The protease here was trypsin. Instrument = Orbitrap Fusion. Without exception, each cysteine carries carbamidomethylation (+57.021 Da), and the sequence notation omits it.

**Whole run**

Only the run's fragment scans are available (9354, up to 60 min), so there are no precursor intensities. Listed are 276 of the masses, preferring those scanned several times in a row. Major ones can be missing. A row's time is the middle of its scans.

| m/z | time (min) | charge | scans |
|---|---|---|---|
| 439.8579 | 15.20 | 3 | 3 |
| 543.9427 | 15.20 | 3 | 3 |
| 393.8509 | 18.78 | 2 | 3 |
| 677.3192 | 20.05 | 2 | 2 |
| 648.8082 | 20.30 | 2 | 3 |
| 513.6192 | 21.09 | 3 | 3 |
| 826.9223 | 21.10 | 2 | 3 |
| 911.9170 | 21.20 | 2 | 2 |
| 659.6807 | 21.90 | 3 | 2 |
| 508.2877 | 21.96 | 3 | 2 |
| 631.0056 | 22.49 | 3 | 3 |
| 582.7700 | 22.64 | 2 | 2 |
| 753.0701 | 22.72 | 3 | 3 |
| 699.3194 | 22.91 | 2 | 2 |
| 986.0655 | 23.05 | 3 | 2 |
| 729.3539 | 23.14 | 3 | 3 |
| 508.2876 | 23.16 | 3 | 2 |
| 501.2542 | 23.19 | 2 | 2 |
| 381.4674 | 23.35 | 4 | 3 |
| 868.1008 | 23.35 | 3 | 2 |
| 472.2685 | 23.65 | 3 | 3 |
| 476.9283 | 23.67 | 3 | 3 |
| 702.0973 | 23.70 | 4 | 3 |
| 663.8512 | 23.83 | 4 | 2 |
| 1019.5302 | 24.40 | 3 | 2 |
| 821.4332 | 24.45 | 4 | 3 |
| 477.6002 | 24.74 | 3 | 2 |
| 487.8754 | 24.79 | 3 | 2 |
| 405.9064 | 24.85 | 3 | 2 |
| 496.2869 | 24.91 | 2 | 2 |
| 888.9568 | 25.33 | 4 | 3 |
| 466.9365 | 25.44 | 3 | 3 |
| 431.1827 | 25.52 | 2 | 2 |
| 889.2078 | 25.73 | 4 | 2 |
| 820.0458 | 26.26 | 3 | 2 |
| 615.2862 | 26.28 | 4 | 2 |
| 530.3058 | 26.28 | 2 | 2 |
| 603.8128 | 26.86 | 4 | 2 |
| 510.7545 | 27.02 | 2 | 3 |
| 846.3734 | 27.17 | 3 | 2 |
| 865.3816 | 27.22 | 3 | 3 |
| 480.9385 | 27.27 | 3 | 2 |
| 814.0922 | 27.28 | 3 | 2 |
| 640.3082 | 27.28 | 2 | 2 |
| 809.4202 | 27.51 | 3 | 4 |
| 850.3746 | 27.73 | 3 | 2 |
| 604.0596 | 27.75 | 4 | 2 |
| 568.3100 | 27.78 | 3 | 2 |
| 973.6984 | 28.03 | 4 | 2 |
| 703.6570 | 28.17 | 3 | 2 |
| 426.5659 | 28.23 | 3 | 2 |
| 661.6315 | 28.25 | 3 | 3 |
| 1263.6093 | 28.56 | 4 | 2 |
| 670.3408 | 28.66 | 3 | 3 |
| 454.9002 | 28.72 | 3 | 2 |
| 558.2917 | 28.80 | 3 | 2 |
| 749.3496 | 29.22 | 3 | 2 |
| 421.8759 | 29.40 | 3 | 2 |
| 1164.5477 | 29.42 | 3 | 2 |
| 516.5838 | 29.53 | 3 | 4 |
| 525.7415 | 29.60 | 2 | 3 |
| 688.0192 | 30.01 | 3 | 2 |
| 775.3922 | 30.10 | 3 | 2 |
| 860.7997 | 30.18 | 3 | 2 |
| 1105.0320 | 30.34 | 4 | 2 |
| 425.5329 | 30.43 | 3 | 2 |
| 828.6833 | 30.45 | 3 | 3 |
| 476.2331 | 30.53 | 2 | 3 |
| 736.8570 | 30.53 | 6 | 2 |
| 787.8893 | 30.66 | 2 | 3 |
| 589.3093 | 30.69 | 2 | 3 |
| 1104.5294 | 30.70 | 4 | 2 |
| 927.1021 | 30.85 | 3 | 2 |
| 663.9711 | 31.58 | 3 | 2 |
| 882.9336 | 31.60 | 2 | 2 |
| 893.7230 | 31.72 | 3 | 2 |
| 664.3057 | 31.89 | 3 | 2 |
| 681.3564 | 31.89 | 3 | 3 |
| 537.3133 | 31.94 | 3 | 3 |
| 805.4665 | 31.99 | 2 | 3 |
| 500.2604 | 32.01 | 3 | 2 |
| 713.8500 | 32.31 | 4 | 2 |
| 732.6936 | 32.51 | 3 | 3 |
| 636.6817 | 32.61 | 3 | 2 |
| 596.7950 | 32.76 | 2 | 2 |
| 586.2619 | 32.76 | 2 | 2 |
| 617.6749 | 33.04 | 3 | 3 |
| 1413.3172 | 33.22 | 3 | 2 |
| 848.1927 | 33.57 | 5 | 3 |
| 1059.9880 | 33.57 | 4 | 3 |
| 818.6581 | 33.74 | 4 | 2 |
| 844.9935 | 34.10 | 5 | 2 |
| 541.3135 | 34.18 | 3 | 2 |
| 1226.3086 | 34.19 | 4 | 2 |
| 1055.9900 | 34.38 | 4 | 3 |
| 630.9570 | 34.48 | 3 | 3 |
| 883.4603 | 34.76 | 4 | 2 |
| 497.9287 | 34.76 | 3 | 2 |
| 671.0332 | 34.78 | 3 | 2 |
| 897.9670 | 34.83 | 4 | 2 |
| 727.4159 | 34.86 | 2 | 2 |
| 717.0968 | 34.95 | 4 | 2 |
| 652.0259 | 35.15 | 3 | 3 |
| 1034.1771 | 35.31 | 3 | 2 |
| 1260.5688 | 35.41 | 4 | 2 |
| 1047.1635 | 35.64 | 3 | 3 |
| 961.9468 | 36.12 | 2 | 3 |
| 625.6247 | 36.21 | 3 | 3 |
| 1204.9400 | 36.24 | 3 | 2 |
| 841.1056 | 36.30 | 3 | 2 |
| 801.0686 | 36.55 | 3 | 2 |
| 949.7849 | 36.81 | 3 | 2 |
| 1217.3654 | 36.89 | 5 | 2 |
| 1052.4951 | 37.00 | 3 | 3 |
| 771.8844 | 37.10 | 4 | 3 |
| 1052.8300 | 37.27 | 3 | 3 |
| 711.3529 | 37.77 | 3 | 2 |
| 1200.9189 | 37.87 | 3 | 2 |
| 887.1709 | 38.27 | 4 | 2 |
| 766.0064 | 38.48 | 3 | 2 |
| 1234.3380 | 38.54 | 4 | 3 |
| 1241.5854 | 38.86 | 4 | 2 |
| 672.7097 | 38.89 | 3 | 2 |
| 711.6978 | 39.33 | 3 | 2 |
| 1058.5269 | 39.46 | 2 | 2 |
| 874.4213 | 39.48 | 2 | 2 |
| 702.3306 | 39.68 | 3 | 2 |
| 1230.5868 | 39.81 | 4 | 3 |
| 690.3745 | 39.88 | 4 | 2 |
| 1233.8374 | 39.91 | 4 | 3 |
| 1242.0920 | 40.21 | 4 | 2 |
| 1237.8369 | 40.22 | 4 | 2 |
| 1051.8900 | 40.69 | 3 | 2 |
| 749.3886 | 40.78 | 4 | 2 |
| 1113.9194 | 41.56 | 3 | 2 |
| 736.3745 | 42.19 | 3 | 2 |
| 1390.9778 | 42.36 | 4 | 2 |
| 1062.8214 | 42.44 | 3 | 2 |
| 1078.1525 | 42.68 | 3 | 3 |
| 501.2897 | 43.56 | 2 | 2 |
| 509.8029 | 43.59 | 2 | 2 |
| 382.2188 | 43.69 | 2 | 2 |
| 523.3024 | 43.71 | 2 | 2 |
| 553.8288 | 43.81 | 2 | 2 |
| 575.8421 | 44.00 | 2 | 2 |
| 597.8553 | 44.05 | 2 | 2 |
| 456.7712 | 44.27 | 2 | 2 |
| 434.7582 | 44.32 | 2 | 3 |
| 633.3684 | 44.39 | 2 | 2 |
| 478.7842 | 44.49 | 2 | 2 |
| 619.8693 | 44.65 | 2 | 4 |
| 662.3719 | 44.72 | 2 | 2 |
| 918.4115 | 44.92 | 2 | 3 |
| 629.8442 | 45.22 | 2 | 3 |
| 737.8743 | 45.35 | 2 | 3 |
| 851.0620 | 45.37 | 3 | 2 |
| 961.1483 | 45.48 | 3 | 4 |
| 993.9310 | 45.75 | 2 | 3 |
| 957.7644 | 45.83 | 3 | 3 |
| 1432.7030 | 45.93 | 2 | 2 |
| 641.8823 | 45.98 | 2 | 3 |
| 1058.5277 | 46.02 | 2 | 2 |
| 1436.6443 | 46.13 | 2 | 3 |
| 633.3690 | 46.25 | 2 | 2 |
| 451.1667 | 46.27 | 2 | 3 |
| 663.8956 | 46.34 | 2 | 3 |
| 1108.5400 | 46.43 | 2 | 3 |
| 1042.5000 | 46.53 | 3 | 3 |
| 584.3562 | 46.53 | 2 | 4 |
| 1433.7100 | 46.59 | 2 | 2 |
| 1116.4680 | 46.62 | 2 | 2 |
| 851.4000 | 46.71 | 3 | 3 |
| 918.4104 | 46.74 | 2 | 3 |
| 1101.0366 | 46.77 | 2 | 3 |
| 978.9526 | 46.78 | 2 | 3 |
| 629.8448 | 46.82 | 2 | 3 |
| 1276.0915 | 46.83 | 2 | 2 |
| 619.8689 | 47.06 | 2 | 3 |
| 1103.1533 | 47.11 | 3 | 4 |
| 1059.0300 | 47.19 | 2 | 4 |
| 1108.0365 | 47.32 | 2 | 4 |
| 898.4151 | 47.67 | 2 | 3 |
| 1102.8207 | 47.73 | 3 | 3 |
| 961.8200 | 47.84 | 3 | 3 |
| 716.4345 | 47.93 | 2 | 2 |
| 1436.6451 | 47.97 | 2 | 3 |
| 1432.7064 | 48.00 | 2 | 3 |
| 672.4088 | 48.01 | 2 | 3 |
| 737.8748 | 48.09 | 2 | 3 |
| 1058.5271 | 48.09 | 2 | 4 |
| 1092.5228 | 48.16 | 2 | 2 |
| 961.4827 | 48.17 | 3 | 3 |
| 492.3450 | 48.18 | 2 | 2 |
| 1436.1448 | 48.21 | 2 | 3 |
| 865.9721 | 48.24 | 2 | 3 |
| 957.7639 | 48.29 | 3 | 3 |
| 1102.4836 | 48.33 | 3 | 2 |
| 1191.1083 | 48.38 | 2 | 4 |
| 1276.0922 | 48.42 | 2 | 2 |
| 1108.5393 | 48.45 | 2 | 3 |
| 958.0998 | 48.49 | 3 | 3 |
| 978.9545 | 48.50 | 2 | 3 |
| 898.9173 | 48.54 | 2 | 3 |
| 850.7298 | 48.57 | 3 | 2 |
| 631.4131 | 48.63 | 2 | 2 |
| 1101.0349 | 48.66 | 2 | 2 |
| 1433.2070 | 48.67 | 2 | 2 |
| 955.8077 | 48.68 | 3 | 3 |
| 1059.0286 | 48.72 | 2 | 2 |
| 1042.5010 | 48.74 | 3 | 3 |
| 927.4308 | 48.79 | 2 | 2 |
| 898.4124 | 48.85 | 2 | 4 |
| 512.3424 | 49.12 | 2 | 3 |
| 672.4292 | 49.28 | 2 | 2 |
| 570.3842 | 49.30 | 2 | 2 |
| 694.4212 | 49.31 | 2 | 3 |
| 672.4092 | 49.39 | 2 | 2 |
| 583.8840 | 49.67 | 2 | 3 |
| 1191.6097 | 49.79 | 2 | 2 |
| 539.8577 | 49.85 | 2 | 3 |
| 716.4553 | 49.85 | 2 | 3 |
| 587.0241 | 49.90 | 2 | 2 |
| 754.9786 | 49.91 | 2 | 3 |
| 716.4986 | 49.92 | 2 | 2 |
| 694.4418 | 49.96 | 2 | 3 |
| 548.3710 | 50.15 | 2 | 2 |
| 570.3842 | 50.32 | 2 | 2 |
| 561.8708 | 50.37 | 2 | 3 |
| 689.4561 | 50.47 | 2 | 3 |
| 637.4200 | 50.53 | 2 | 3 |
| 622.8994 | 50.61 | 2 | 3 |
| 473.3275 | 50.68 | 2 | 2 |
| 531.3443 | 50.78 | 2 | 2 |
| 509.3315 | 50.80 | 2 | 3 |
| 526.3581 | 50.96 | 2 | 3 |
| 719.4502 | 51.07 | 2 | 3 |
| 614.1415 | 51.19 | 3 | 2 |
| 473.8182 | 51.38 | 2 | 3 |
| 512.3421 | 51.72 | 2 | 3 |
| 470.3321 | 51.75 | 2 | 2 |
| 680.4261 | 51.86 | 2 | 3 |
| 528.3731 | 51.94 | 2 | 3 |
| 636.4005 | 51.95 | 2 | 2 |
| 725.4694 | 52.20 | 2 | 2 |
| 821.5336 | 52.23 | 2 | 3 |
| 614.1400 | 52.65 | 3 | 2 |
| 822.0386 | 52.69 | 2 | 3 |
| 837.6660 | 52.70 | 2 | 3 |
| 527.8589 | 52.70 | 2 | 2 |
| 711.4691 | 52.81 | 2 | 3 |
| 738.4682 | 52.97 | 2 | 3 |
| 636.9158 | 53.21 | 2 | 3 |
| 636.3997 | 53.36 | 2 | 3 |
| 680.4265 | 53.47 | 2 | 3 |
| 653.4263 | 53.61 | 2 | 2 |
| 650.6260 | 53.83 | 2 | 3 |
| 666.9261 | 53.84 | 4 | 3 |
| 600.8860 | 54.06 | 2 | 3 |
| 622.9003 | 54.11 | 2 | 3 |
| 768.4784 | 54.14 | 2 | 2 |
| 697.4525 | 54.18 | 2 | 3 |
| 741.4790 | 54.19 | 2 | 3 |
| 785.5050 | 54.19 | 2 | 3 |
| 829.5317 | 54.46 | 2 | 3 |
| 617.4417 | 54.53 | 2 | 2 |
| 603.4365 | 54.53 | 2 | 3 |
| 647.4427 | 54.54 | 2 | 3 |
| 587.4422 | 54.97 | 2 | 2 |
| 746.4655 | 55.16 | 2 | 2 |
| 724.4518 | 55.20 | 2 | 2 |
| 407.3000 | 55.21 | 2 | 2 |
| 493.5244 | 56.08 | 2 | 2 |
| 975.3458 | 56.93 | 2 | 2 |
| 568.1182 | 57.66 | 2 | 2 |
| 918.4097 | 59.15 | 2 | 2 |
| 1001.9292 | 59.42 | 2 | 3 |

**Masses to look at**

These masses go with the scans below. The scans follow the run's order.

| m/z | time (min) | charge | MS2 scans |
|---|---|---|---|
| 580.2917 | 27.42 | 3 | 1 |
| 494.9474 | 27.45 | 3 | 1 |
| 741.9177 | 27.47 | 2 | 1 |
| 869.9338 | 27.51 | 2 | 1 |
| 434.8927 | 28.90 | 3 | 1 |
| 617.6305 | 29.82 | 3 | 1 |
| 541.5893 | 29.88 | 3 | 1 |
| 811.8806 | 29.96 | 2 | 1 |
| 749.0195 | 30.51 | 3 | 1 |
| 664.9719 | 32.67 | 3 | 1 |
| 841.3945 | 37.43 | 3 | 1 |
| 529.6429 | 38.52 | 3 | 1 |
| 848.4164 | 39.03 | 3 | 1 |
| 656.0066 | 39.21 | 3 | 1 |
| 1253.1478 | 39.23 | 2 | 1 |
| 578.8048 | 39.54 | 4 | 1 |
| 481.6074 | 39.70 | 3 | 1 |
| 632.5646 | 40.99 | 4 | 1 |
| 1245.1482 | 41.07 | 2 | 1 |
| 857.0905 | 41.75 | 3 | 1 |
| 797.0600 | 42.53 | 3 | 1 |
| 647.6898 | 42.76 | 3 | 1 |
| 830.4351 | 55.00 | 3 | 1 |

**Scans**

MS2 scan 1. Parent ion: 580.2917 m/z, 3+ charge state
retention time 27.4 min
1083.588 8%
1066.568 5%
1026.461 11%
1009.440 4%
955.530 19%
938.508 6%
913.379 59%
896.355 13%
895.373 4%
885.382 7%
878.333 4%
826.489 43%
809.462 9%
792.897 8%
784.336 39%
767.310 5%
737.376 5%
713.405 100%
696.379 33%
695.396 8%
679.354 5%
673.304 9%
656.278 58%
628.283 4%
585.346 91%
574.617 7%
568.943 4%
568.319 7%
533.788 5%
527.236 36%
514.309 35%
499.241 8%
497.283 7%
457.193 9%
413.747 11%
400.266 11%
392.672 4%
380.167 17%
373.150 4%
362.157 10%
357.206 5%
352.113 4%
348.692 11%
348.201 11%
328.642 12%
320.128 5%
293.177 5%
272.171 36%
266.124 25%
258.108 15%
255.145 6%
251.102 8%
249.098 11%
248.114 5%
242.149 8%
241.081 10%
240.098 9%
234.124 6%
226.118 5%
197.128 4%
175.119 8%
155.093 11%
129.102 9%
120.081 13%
Candidate peptides:
1. HQNFEQELQANKPR, confident
Explained peaks: 175.119 y1, 272.171 y2, 400.266 y3, 514.309 y4, 585.346 y5, 293.177 y5^2, 713.405 y6, 357.206 y6^2, 826.489 y7, 413.747 y7^2, 955.530 y8, 1083.588 y9, 737.376 y12^2, 266.124 b2, 380.167 b3, 527.236 b4, 656.278 b5, 328.642 b5^2, 784.336 b6, 392.672 b6^2, 913.379 b7, 457.193 b7^2, 1026.461 b8, 255.145 y2-17, 497.283 y4-17, 568.319 y5-17, 696.379 y6-17, 348.692 y6-17^2, 809.462 y7-17, 938.508 y8-17, 1066.568 y9-17, 533.788 y9-17^2, 792.897 y13-17^2, 248.114 b2-18, 249.098 b2-17, 362.157 b3-18, 320.128 b5-17^2, 767.310 b6-17, 895.373 b7-18, 896.355 b7-17, 1009.440 b8-17, 499.241 a4, 628.283 a5, 885.382 a7, 574.617 precursor-17^3, 240.098 EQ-18 internal, 242.149 LQ internal, 258.108 EQ internal, 120.081 immonium F

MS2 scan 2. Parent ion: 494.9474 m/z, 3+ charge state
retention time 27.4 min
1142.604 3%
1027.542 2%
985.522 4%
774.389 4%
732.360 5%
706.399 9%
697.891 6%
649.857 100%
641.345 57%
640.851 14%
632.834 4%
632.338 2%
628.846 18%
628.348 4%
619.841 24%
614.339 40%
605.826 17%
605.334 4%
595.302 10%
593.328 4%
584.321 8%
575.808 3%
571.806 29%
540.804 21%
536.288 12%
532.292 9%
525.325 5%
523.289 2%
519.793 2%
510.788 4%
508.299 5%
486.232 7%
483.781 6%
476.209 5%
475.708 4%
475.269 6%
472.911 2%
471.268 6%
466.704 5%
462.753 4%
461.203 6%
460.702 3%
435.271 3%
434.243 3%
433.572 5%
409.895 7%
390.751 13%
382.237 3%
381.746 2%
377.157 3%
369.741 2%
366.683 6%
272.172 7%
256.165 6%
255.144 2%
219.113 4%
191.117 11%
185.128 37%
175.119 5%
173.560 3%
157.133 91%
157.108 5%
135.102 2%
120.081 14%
Candidate peptides:
1. ALAFNGEVRPRPR, confident
Explained peaks: 175.119 y1, 272.172 y2, 525.325 y4, 390.751 y6^2, 483.781 y8^2, 540.804 y9^2, 614.339 y10^2, 409.895 y10^3, 649.857 y11^2, 433.572 y11^3, 706.399 y12^2, 471.268 y12^3, 185.128 b2, 256.165 b3, 157.108 y1-18, 255.144 y2-17, 508.299 y4-17, 382.237 y6-17^2, 475.269 y8-17^2, 532.292 y9-17^2, 605.334 y10-18^2, 605.826 y10-17^2, 640.851 y11-18^2, 641.345 y11-17^2, 697.891 y12-17^2, 157.133 a2, 191.117 AF-28 internal, 219.113 AF internal, 120.081 immonium F

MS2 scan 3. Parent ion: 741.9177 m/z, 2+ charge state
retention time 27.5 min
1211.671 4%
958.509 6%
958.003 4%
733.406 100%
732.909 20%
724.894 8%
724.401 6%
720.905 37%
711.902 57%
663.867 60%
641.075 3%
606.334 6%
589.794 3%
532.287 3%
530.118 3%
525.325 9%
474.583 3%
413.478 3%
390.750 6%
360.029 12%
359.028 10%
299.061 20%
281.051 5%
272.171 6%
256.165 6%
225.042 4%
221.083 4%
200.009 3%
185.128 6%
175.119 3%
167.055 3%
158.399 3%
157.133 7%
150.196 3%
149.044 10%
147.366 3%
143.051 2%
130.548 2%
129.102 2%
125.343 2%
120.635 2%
The same neutral mass as scan 2, at another charge and at about the same time. Shared peaks include that scan's b2, b3, y1, y2, y4 and y6^2.
Candidate peptides:
1. ALAFNGEVRPRPR, confident
Explained peaks: 175.119 y1, 272.171 y2, 525.325 y4, 390.750 y6^2, 185.128 b2, 256.165 b3, 958.509 b9, 1211.671 b11, 606.334 b11^2, 532.287 y9-17^2, 157.133 a2, 732.909 precursor-18^2, 733.406 precursor-17^2

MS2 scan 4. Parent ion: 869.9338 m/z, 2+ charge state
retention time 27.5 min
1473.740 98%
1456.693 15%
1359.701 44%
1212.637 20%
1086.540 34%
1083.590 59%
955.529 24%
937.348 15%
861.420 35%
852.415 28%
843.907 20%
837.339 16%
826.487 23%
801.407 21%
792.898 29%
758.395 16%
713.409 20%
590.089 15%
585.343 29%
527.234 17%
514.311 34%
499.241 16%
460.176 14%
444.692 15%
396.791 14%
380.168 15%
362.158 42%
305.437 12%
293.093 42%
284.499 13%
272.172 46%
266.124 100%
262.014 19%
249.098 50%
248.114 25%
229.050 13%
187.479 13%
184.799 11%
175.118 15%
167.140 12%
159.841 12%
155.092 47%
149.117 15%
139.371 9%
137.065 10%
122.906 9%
The same neutral mass as scan 1, in a different charge state and at about the same time. Shared peaks include scan 1's y1, y2, y4, y5, y6, y7, y8 and y9.
Candidate peptides:
1. HQNFEQELQANKPR, confident
Explained peaks: 175.118 y1, 272.172 y2, 514.311 y4, 585.343 y5, 713.409 y6, 826.487 y7, 955.529 y8, 1083.590 y9, 1212.637 y10, 1359.701 y11, 1473.740 y12, 801.407 y13^2, 266.124 b2, 380.168 b3, 527.234 b4, 792.898 y13-17^2, 248.114 b2-18, 249.098 b2-17, 362.158 b3-18, 499.241 a4, 861.420 precursor-17^2

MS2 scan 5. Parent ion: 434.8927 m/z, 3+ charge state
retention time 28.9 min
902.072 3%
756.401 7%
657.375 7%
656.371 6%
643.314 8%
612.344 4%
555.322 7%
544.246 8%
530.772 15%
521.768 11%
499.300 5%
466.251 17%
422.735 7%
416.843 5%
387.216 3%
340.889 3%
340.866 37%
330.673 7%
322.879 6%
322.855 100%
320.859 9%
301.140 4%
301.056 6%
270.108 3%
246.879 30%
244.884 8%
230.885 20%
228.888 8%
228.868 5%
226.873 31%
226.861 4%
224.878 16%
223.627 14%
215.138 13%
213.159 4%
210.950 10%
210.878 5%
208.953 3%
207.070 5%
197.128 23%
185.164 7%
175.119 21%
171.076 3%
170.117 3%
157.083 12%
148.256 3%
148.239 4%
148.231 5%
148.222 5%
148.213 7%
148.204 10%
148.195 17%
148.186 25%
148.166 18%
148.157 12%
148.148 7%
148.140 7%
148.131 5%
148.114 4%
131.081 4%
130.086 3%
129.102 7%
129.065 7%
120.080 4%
Candidate peptides:
1. EIESALVDRDR, confident
Explained peaks: 175.119 y1, 223.627 y3^2, 330.673 y5^2, 387.216 y6^2, 422.735 y7^2, 466.251 y8^2, 530.772 y9^2, 544.246 y4-17, 643.314 y5-17, 756.401 y6-17, 521.768 y9-18^2, 215.138 a2

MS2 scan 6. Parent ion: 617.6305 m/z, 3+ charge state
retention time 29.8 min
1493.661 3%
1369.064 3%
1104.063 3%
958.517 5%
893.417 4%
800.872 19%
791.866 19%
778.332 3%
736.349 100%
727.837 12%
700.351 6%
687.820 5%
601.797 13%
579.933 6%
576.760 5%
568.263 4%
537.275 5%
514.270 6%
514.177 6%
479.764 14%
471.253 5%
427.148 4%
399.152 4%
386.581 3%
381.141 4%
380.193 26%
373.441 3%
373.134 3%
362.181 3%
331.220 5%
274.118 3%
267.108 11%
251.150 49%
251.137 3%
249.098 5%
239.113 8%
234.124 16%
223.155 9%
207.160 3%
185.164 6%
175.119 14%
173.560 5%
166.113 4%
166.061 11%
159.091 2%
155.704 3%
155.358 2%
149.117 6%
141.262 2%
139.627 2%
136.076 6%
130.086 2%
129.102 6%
Candidate peptides:
1. LHEPGDEDQLWAERR, confident
Explained peaks: 175.119 y1, 331.220 y2, 166.113 y2^2, 958.517 y7, 479.764 y7^2, 537.275 y8^2, 601.797 y9^2, 687.820 y11^2, 736.349 y12^2, 800.872 y13^2, 579.933 y14^3, 251.150 b2, 380.193 b3, 778.332 b7, 514.270 y4-17, 700.351 y5-17, 471.253 y7-17^2, 727.837 y12-17^2, 791.866 y13-18^2, 362.181 b3-18, 223.155 a2, 239.113 HE-28 internal, 249.098 HE-18 internal, 267.108 HE internal, 373.134 EDQ internal, 399.152 EPGD internal, 514.177 PGDED internal, 159.091 immonium W

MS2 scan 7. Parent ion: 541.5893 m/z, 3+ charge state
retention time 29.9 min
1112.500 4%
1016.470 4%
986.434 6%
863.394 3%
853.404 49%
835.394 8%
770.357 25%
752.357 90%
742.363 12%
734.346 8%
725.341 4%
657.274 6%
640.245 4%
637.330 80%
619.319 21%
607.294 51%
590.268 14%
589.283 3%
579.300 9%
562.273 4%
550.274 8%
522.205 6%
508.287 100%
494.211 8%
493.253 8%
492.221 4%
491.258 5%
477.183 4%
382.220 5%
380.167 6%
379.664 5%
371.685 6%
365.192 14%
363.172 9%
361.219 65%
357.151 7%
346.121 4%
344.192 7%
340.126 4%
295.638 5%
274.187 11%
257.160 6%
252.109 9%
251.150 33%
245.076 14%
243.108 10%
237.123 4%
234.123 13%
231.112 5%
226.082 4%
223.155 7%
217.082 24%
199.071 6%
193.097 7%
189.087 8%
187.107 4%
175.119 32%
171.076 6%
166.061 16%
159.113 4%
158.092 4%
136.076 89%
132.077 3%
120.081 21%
Candidate peptides:
1. IHNQGGYTDEFSVR, confident
Explained peaks: 175.119 y1, 274.187 y2, 361.219 y3, 508.287 y4, 637.330 y5, 752.357 y6, 853.404 y7, 1016.470 y8, 251.150 b2, 365.192 b3, 493.253 b4, 550.274 b5, 607.294 b6, 770.357 b7, 986.434 b9, 158.092 y1-17, 257.160 y2-17, 344.192 y3-17, 491.258 y4-17, 619.319 y5-18, 734.346 y6-18, 835.394 y7-18, 1112.500 y10-18, 589.283 b6-18, 590.268 b6-17, 295.638 b6-17^2, 223.155 a2, 579.300 a6, 742.363 a7, 159.113 SV-28 internal, 187.107 SV internal, 189.087 TD-28 internal, 199.071 TD-18 internal, 217.082 TD internal, 243.108 NQ internal, 245.076 DE internal, 252.109 HN internal, 357.151 NQGG internal, 380.167 HNQ internal, 120.081 immonium F, 136.076 immonium Y

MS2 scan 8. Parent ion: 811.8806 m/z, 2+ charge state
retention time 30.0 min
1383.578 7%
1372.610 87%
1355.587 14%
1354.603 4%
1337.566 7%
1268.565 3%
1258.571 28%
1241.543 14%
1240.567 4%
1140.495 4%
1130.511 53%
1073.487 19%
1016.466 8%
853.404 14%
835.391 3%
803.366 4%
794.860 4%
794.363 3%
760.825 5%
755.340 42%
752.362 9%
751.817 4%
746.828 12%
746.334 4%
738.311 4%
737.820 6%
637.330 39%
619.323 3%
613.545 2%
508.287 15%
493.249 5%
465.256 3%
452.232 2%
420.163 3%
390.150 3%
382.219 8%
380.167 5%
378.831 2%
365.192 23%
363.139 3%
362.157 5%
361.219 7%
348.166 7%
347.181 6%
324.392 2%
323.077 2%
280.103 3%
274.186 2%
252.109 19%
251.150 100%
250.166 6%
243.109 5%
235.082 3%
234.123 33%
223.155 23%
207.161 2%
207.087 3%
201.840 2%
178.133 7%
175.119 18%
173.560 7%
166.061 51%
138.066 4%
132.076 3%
The same neutral mass as scan 7, at another charge and at about the same time. Shared peaks include that scan's y1, y2, y3, y4, y5, y6, y7 and y8.
Candidate peptides:
1. IHNQGGYTDEFSVR, confident
Explained peaks: 175.119 y1, 274.186 y2, 361.219 y3, 508.287 y4, 637.330 y5, 752.362 y6, 853.404 y7, 1016.466 y8, 1073.487 y9, 1130.511 y10, 1258.571 y11, 1372.610 y12, 755.340 y13^2, 251.150 b2, 365.192 b3, 493.249 b4, 619.323 y5-18, 835.391 y7-18, 1240.567 y11-18, 1241.543 y11-17, 1354.603 y12-18, 1355.587 y12-17, 746.334 y13-18^2, 746.828 y13-17^2, 347.181 b3-18, 348.166 b3-17, 223.155 a2, 465.256 a4, 803.366 precursor-17^2, 243.109 NQ internal, 252.109 HN internal, 380.167 HNQ internal

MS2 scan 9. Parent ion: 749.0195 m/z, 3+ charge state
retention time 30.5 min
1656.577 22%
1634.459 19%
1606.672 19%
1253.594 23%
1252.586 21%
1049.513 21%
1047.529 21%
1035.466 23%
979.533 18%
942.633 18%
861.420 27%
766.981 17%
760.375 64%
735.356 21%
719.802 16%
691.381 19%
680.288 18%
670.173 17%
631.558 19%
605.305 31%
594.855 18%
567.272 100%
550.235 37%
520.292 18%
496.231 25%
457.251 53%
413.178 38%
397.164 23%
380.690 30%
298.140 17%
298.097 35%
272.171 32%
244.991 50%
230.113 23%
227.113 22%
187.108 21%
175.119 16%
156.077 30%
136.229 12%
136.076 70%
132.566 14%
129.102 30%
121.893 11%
Candidate peptides:
1. HCVVAPAEGGGYSVTPLHADAH, confident
Explained peaks: 156.077 y1, 227.113 y2, 413.178 y4, 550.235 y5, 760.375 y7, 380.690 y7^2, 861.420 y8, 1047.529 y10, 298.097 b2, 397.164 b3, 496.231 b4, 567.272 b5, 735.356 b7, 1035.466 b11, 187.108 SV internal, 298.140 PAE internal, 605.305 PLHADA internal, 136.076 immonium Y

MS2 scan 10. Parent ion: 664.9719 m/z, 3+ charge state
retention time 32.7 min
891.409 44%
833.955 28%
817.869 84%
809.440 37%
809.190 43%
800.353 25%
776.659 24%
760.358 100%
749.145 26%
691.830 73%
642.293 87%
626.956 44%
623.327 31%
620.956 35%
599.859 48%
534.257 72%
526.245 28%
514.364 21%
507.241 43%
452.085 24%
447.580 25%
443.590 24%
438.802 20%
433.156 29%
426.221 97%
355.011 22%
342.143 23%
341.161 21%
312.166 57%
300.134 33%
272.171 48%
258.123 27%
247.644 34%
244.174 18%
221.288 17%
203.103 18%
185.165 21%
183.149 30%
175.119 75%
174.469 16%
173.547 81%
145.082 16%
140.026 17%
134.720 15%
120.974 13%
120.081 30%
Candidate peptides:
1. NPFDHVTDTDIDEYRR, confident
Explained peaks: 175.119 y1, 247.644 y3^2, 623.327 y4, 312.166 y4^2, 426.221 y6^2, 534.257 y8^2, 642.293 y10^2, 691.830 y11^2, 760.358 y12^2, 817.869 y13^2, 891.409 y14^2, 626.956 y15^3, 341.161 b3-18, 342.143 b3-17, 433.156 TDTD internal, 120.081 immonium F

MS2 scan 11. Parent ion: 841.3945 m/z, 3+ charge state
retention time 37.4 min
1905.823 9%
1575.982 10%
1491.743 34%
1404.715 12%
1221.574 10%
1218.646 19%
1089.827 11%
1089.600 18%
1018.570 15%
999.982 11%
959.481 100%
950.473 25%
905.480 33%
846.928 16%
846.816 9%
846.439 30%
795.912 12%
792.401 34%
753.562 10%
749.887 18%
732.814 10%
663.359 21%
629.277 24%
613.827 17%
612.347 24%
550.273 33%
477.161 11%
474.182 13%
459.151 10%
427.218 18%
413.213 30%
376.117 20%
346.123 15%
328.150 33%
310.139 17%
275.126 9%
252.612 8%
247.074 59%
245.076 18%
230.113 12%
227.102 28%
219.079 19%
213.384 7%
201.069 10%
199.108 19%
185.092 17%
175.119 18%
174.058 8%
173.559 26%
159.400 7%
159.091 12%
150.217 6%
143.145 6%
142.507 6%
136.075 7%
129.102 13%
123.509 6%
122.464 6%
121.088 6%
Candidate peptides:
1. MDETGAPETVSDAEALLELHHEK, confident
Explained peaks: 413.213 y3, 550.273 y4, 663.359 y5, 792.401 y6, 905.480 y7, 1018.570 y8, 1089.600 y9, 1218.646 y10, 1404.715 y12, 1491.743 y13, 795.912 y14^2, 846.439 y15^2, 959.481 y17^2, 247.074 b2, 376.117 b3, 477.161 b4, 129.102 y1-18, 950.473 y17-18^2, 459.151 b4-18, 219.079 a2, 199.108 PE-28 internal, 227.102 PE internal, 230.113 TGA internal, 245.076 DE internal, 275.126 HH internal, 310.139 PET-18 internal, 328.150 PET internal, 346.123 DET internal, 427.218 PETV internal, 629.277 PETVSD internal

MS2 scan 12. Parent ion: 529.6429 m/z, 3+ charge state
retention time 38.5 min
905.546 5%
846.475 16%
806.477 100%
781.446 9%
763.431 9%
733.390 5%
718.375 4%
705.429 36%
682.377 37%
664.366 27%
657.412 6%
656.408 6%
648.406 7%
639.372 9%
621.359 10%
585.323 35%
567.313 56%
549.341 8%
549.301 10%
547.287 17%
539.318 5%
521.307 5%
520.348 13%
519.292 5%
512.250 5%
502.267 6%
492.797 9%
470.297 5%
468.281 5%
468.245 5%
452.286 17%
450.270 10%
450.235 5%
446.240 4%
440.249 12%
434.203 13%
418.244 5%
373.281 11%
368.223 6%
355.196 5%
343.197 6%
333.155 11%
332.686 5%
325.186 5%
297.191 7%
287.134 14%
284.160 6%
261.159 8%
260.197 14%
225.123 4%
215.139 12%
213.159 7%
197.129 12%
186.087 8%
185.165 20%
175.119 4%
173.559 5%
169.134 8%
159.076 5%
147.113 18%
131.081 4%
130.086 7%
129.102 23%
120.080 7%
Candidate peptides:
1. ELKVDPVTGQFLLK, confident
Explained peaks: 147.113 y1, 260.197 y2, 373.281 y3, 520.348 y4, 648.406 y5, 705.429 y6, 806.477 y7, 905.546 y8, 470.297 b4, 585.323 b5, 682.377 b6, 781.446 b7, 664.366 b12^2, 129.102 y1-18, 130.086 y1-17, 492.797 y9-18^2, 225.123 b2-18, 452.286 b4-18, 567.313 b5-18, 284.160 b5-18^2, 332.686 b6-18^2, 763.431 b7-18, 215.139 a2, 131.081 TG-28 internal, 159.076 TG internal, 169.134 PV-28 internal, 186.087 GQ internal, 197.129 PV internal, 261.159 FL internal, 287.134 TGQ internal, 333.155 GQF internal, 343.197 KVD internal, 355.196 PVTG internal, 434.203 TGQF internal, 440.249 KVDP internal, 446.240 GQFL internal, 120.080 immonium F

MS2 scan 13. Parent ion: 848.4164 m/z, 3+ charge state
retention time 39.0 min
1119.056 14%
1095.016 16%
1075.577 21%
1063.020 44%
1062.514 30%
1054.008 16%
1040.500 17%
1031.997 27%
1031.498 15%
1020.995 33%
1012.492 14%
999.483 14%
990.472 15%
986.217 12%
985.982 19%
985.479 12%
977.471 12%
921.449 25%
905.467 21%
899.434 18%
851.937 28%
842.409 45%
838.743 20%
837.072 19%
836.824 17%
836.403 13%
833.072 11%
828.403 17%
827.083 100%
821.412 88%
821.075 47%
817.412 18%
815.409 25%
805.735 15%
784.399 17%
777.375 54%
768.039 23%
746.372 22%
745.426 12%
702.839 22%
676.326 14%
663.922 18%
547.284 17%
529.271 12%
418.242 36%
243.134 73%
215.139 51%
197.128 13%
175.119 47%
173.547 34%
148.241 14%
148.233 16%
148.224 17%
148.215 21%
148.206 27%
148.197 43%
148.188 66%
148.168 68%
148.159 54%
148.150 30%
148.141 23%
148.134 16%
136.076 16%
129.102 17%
Candidate peptides:
1. ELLM[Oxidation]AQGLSASALEGLKTEEGSVR with a calcium ion in place of two protons (+37.947 Da) (unlocalised), probable
Explained peaks: 175.119 y1, 418.242 y4, 547.284 y5, 676.326 y6, 777.375 y7, 905.467 y8, 1075.577 y10, 836.403 y16^2, 921.449 y18^2, 985.479 y19^2, 1020.995 y20^2, 243.134 b2, 529.271 y5-18, 1012.492 y20-17^2, 990.472 b19-17^2, 215.139 a2, 827.083 precursor-64^3, 842.409 precursor-18^3, 985.982 y19^2+i

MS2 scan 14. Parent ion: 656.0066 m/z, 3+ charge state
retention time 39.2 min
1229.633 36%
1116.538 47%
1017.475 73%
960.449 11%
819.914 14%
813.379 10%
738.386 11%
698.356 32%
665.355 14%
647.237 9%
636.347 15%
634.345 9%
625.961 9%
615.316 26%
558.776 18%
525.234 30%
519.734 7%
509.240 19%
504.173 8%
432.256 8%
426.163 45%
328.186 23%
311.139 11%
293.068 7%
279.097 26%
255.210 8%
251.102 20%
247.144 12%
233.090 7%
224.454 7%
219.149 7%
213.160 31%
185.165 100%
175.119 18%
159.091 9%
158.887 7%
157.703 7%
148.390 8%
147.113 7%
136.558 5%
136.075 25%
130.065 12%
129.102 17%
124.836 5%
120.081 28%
Candidate peptides:
1. LVDYFVIVGFDHEKER, confident
Explained peaks: 175.119 y1, 432.256 y3, 698.356 y5, 813.379 y6, 960.449 y7, 1017.475 y8, 509.240 y8^2, 1116.538 y9, 558.776 y9^2, 1229.633 y10, 615.316 y10^2, 738.386 y12^2, 819.914 y13^2, 213.160 b2, 328.186 b3, 185.165 a2, 219.149 FV-28 internal, 247.144 FV internal, 251.102 DY-28 internal, 279.097 DY internal, 311.139 YF internal, 426.163 DYF internal, 525.234 VDYF internal, 120.081 immonium F, 136.075 immonium Y

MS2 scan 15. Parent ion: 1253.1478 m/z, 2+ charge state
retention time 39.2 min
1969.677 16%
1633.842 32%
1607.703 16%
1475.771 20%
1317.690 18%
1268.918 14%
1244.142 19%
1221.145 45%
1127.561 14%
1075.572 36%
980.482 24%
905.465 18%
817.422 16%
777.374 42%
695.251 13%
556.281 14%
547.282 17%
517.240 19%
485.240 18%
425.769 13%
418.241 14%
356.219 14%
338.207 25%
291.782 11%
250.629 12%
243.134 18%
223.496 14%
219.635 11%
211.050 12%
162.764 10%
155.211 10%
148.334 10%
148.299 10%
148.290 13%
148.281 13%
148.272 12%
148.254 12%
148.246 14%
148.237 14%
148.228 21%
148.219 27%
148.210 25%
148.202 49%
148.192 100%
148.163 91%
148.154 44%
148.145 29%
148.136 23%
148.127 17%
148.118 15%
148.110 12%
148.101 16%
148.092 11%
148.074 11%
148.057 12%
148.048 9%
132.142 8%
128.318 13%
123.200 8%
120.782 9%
Compared with scan 13, the neutral mass is about 37.95 Da lighter. Shared peaks include that scan's b2, y4, y5, y7, y8 and y10. Moved by the same mass, divided by the ion's charge: scan 13's y16^2 to 817.422.
Candidate peptides:
1. ELLM[Oxidation]AQGLSASALEGLKTEEGSVR, probable
Explained peaks: 418.241 y4, 547.282 y5, 777.374 y7, 905.465 y8, 1075.572 y10, 1317.690 y12, 1475.771 y14, 1633.842 y16, 817.422 y16^2, 243.134 b2, 356.219 b3, 338.207 b3-18, 485.240 b4-18, 556.281 b5-18, 1221.145 precursor-64^2, 1244.142 precursor-18^2

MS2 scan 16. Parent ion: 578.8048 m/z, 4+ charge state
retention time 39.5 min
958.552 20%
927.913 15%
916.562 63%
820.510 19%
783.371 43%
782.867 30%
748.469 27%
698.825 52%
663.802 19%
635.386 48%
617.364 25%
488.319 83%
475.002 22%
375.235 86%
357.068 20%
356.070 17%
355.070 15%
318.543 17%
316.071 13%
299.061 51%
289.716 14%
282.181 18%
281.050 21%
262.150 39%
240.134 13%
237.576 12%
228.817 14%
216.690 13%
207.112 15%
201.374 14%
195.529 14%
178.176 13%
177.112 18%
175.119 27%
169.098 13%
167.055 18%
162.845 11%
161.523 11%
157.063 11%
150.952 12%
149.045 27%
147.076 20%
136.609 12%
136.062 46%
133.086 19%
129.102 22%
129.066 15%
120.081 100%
Candidate peptides:
1. SSQLFHTNLCHAPALFLLSR, probable
Explained peaks: 175.119 y1, 262.150 y2, 375.235 y3, 488.319 y4, 635.386 y5, 748.469 y6, 916.562 y8, 698.825 b12^2, 782.867 b14^2, 157.063 b2-18, 783.371 b7-18, 147.076 a2, 169.098 AP internal, 240.134 APA internal, 282.181 PAL internal, 120.081 immonium F

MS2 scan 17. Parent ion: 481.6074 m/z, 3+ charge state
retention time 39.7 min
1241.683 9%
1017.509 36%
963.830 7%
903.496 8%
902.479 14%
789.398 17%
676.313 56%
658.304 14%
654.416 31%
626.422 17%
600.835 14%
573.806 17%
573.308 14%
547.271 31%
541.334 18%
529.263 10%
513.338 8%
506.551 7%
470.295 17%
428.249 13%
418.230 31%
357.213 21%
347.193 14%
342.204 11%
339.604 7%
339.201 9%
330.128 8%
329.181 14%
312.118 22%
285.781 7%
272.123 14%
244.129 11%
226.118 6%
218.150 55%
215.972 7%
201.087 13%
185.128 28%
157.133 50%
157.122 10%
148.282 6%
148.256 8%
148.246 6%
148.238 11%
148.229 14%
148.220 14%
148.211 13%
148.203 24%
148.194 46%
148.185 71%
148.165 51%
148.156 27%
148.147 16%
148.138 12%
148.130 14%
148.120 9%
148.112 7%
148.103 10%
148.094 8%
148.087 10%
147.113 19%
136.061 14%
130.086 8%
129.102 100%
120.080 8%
Candidate peptides:
1. IAIKDLLEEAEAK, confident
Explained peaks: 147.113 y1, 218.150 y2, 347.193 y3, 418.230 y4, 547.271 y5, 676.313 y6, 789.398 y7, 902.479 y8, 1017.509 y9, 573.308 y10^2, 185.128 b2, 541.334 b5, 654.416 b6, 129.102 y1-18, 130.086 y1-17, 329.181 y3-18, 529.263 y5-18, 658.304 y6-18, 157.133 a2, 513.338 a5, 626.422 a6, 272.123 AEA internal, 312.118 EEA-18 internal, 330.128 EEA internal, 342.204 DLL internal, 357.213 IKD internal, 428.249 AIKD internal, 470.295 IKDL internal, 573.806 y10^2+i

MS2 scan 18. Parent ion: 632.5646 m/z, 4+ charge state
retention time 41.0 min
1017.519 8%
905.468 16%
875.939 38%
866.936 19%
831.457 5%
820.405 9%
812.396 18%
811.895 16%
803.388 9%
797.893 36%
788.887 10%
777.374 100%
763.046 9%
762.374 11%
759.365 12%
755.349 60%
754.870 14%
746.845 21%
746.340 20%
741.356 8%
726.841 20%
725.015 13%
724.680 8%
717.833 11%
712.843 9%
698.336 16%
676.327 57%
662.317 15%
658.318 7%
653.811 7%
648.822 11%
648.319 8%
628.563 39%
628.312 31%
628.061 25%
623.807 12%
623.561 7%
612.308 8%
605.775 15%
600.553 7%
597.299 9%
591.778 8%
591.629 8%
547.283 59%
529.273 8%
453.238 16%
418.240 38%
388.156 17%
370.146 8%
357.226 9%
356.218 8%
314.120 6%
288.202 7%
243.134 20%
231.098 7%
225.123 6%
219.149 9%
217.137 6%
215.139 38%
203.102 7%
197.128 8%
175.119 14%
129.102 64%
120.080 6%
Candidate peptides:
1. ELLMAQGLSASALEGLKTEEGSVR + a calcium ion in place of two protons (+37.947 Da) (site open), possible
Explained peaks: 175.119 y1, 418.240 y4, 547.283 y5, 676.327 y6, 777.374 y7, 905.468 y8, 453.238 y8^2, 724.680 y21^3, 762.374 y22^3, 243.134 b2, 356.218 b3, 875.939 b17^2, 529.273 y5-18, 658.318 y6-18, 759.365 y7-18, 225.123 b2-18, 866.936 b17-18^2, 215.139 a2, 628.061 precursor-18^4, 628.312 precursor-17^4, 203.102 TE-28 internal, 231.098 TE internal, 628.563 precursor-17^4+i, 725.015 y21^3+i

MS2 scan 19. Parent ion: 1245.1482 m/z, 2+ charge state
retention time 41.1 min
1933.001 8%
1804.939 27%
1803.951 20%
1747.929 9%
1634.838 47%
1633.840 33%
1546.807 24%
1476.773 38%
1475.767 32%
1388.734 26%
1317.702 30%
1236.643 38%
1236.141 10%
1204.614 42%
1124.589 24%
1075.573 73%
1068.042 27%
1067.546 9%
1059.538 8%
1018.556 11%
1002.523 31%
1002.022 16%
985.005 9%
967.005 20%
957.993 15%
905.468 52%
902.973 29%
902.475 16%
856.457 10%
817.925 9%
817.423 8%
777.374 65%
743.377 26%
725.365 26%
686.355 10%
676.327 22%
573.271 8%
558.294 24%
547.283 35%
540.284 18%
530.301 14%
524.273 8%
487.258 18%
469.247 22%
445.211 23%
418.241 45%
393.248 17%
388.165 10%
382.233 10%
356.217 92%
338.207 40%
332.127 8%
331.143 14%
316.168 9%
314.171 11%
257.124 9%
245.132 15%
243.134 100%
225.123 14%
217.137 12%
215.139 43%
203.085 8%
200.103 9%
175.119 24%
Relative to scan 15, this peptide measures about 16.00 Da lighter. The peaks in common include that scan's y5, y7, y8, y10, y12, y14, y16 and y16^2.
Candidate peptides:
1. ELLMAQGLSASALEGLKTEEGSVR, confident
Explained peaks: 175.119 y1, 418.241 y4, 547.283 y5, 676.327 y6, 777.374 y7, 905.468 y8, 1018.556 y9, 1075.573 y10, 1204.614 y11, 1317.702 y12, 1388.734 y13, 1475.767 y14, 1546.807 y15, 1633.840 y16, 817.423 y16^2, 1803.951 y18, 902.475 y18^2, 1002.022 y20^2, 1067.546 y21^2, 243.134 b2, 356.217 b3, 487.258 b4, 558.294 b5, 686.355 b6, 743.377 b7, 856.457 b8, 957.993 y19-17^2, 225.123 b2-18, 338.207 b3-18, 469.247 b4-18, 540.284 b5-18, 725.365 b7-18, 215.139 a2, 530.301 a5, 1236.141 precursor-18^2, 1236.643 precursor-17^2, 200.103 AQ internal, 203.085 MA internal, 217.137 LM-28 internal, 245.132 LM internal, 257.124 AQG internal, 314.171 ALE internal, 316.168 LMA internal, 331.143 MAQ internal, 388.165 MAQG internal, 817.925 y16^2+i, 902.973 y18^2+i, 1002.523 y20^2+i, 1476.773 y14+i, 1634.838 y16+i, 1804.939 y18+i

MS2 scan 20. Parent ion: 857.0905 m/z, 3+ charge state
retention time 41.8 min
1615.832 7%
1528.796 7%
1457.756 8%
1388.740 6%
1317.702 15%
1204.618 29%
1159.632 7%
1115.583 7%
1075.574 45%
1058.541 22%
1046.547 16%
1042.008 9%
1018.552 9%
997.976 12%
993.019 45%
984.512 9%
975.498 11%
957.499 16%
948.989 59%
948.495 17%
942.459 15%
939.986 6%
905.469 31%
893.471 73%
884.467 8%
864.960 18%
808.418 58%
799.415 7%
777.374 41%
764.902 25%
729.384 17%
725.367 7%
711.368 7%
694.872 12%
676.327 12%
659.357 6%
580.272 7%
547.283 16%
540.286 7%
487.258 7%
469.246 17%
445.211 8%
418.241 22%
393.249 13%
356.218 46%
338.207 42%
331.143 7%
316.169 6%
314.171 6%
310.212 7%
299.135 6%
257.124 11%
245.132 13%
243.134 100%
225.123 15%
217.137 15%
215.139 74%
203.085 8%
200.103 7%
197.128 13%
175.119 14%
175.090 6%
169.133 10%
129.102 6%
Against scan 19, the neutral mass is about 79.97 Da heavier. Recurring here: that scan's y6, y7, y8, y9, y10, y11, y12 and y13. Shifted by that mass, divided by the ion's charge: scan 19's y18^2 to 942.459, y20^2 to 1042.008.
Candidate peptides:
1. ELLMAQGLSAS[Phospho]ALEGLKTEEGSVR, confident
Explained peaks: 175.119 y1, 418.241 y4, 547.283 y5, 676.327 y6, 777.374 y7, 905.469 y8, 1018.552 y9, 1075.574 y10, 1204.618 y11, 1317.702 y12, 659.357 y12^2, 1388.740 y13, 694.872 y13^2, 942.459 y18^2, 1042.008 y20^2, 243.134 b2, 356.218 b3, 487.258 b4, 1058.541 y10-17, 1457.756 y14-98, 729.384 y14-98^2, 1528.796 y15-98, 764.902 y15-98^2, 1615.832 y16-98, 808.418 y16-98^2, 864.960 y17-98^2, 893.471 y18-98^2, 957.499 y19-98^2, 997.976 y19-17^2, 993.019 y20-98^2, 225.123 b2-18, 338.207 b3-18, 469.246 b4-18, 540.286 b5-18, 725.367 b7-18, 215.139 a2, 175.090 MA-28 internal, 200.103 AQ internal, 203.085 MA internal, 217.137 LM-28 internal, 245.132 LM internal, 257.124 AQG internal, 314.171 ALE internal, 316.169 LMA internal, 331.143 MAQ internal

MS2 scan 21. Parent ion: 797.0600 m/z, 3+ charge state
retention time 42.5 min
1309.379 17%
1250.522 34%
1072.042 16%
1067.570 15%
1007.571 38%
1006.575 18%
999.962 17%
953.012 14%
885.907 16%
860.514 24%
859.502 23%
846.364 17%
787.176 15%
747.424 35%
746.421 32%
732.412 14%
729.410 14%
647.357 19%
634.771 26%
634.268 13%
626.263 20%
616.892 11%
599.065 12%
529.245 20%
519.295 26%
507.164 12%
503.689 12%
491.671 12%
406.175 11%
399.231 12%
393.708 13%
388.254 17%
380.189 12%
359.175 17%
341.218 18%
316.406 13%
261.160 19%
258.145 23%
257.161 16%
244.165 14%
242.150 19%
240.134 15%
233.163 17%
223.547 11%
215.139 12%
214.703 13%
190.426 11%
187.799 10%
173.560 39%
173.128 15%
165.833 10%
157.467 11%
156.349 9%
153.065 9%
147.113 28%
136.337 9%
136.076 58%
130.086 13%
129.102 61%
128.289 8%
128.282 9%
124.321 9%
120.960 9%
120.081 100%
Candidate peptides:
1. MPQATTTDYGN[Deamidated]SLFIVQMLQK selected as M+2, probable
Explained peaks: 147.113 y1, 388.254 y3, 519.295 y4, 647.357 y5, 746.421 y6, 859.502 y7, 1006.575 y8, 529.245 b5, 846.364 b8, 129.102 y1-18, 130.086 y1-17, 257.161 y2-18, 258.145 y2-17, 341.218 IVQ internal, 359.175 VQM internal, 120.081 immonium F, 136.076 immonium Y, 747.424 y6+i, 1007.571 y8+i

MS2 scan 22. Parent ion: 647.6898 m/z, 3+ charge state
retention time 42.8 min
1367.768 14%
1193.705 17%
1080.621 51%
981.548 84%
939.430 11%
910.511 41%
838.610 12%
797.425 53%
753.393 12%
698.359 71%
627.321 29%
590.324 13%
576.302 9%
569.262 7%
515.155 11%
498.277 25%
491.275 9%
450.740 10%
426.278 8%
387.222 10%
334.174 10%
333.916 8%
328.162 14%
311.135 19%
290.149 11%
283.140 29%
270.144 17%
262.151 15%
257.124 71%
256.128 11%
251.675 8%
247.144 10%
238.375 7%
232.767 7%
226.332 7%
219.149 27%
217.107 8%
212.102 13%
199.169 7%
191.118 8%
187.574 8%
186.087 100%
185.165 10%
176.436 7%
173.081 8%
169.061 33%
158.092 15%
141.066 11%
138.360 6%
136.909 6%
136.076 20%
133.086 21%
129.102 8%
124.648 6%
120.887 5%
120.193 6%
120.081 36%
Candidate peptides:
1. ANAAFVSSLVALVAEHVSR, confident
Explained peaks: 262.151 y2, 498.277 y4, 627.321 y5, 698.359 y6, 797.425 y7, 910.511 y8, 981.548 y9, 491.275 y9^2, 1080.621 y10, 1193.705 y11, 1367.768 y13, 186.087 b2, 257.124 b3, 328.162 b4, 169.061 b2-17, 311.135 b4-17, 158.092 a2, 219.149 FV-28 internal, 247.144 FV internal, 290.149 AAF internal, 334.174 FVS internal, 387.222 VSSL internal, 120.081 immonium F

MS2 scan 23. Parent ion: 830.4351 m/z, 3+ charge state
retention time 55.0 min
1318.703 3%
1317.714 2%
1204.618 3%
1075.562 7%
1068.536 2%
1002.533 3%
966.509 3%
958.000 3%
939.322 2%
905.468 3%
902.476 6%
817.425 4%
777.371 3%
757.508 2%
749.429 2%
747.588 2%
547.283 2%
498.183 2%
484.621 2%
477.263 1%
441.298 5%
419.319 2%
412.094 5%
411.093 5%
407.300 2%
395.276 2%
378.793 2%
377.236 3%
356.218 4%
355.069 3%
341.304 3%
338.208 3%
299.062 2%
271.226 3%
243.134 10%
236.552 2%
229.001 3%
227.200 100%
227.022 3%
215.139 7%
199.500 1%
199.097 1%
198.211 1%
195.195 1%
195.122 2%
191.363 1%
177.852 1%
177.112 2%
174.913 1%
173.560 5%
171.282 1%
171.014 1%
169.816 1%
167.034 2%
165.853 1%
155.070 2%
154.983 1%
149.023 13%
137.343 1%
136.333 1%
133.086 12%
Same neutral mass as scan 19, in a different charge state, but 14 min later. The peaks in common include scan 19's b2, b3, y5, y7, y8, y11, y16^2 and y18^2.
Candidate peptides:
1. ELLMAQGLSASALEGLKTEEGSVR, probable
Explained peaks: 547.283 y5, 777.371 y7, 905.468 y8, 1204.618 y11, 817.425 y16^2, 902.476 y18^2, 966.509 y19^2, 243.134 b2, 356.218 b3, 958.000 y19-17^2, 338.208 b3-18, 215.139 a2

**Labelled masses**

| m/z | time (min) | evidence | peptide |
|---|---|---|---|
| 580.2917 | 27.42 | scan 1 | HQNFEQELQANKPR |
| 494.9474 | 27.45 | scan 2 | ALAFNGEVRPRPR |
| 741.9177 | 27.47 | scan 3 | ALAFNGEVRPRPR |
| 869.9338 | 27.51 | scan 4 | HQNFEQELQANKPR |
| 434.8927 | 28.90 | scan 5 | EIESALVDRDR |
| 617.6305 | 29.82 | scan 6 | LHEPGDEDQLWAERR |
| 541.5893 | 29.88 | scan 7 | IHNQGGYTDEFSVR |
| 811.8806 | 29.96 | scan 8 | IHNQGGYTDEFSVR |
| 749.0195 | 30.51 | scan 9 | HCVVAPAEGGGYSVTPLHADAH |
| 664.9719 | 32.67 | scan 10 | NPFDHVTDTDIDEYRR |
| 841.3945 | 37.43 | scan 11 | MDETGAPETVSDAEALLELHHEK |
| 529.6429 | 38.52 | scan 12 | ELKVDPVTGQFLLK |
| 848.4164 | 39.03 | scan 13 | ELLM[Oxidation]AQGLSASALEGLKTEEGSVR and a calcium ion in place of two protons (+37.947 Da), position not fixed by the fragments |
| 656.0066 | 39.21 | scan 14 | LVDYFVIVGFDHEKER |
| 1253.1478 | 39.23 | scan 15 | ELLM[Oxidation]AQGLSASALEGLKTEEGSVR |
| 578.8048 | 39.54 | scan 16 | SSQLFHTNLCHAPALFLLSR |
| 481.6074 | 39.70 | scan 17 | IAIKDLLEEAEAK |
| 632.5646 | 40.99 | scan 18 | ELLMAQGLSASALEGLKTEEGSVR and a calcium ion in place of two protons (+37.947 Da), position not fixed by the fragments (only a guess) |
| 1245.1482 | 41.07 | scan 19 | ELLMAQGLSASALEGLKTEEGSVR |
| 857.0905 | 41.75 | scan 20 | ELLMAQGLSAS[Phospho]ALEGLKTEEGSVR |
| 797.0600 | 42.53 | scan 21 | MPQATTTDYGN[Deamidated]SLFIVQMLQK selected as M+2 |
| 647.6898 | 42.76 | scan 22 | ANAAFVSSLVALVAEHVSR |
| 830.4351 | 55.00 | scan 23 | ELLMAQGLSASALEGLKTEEGSVR |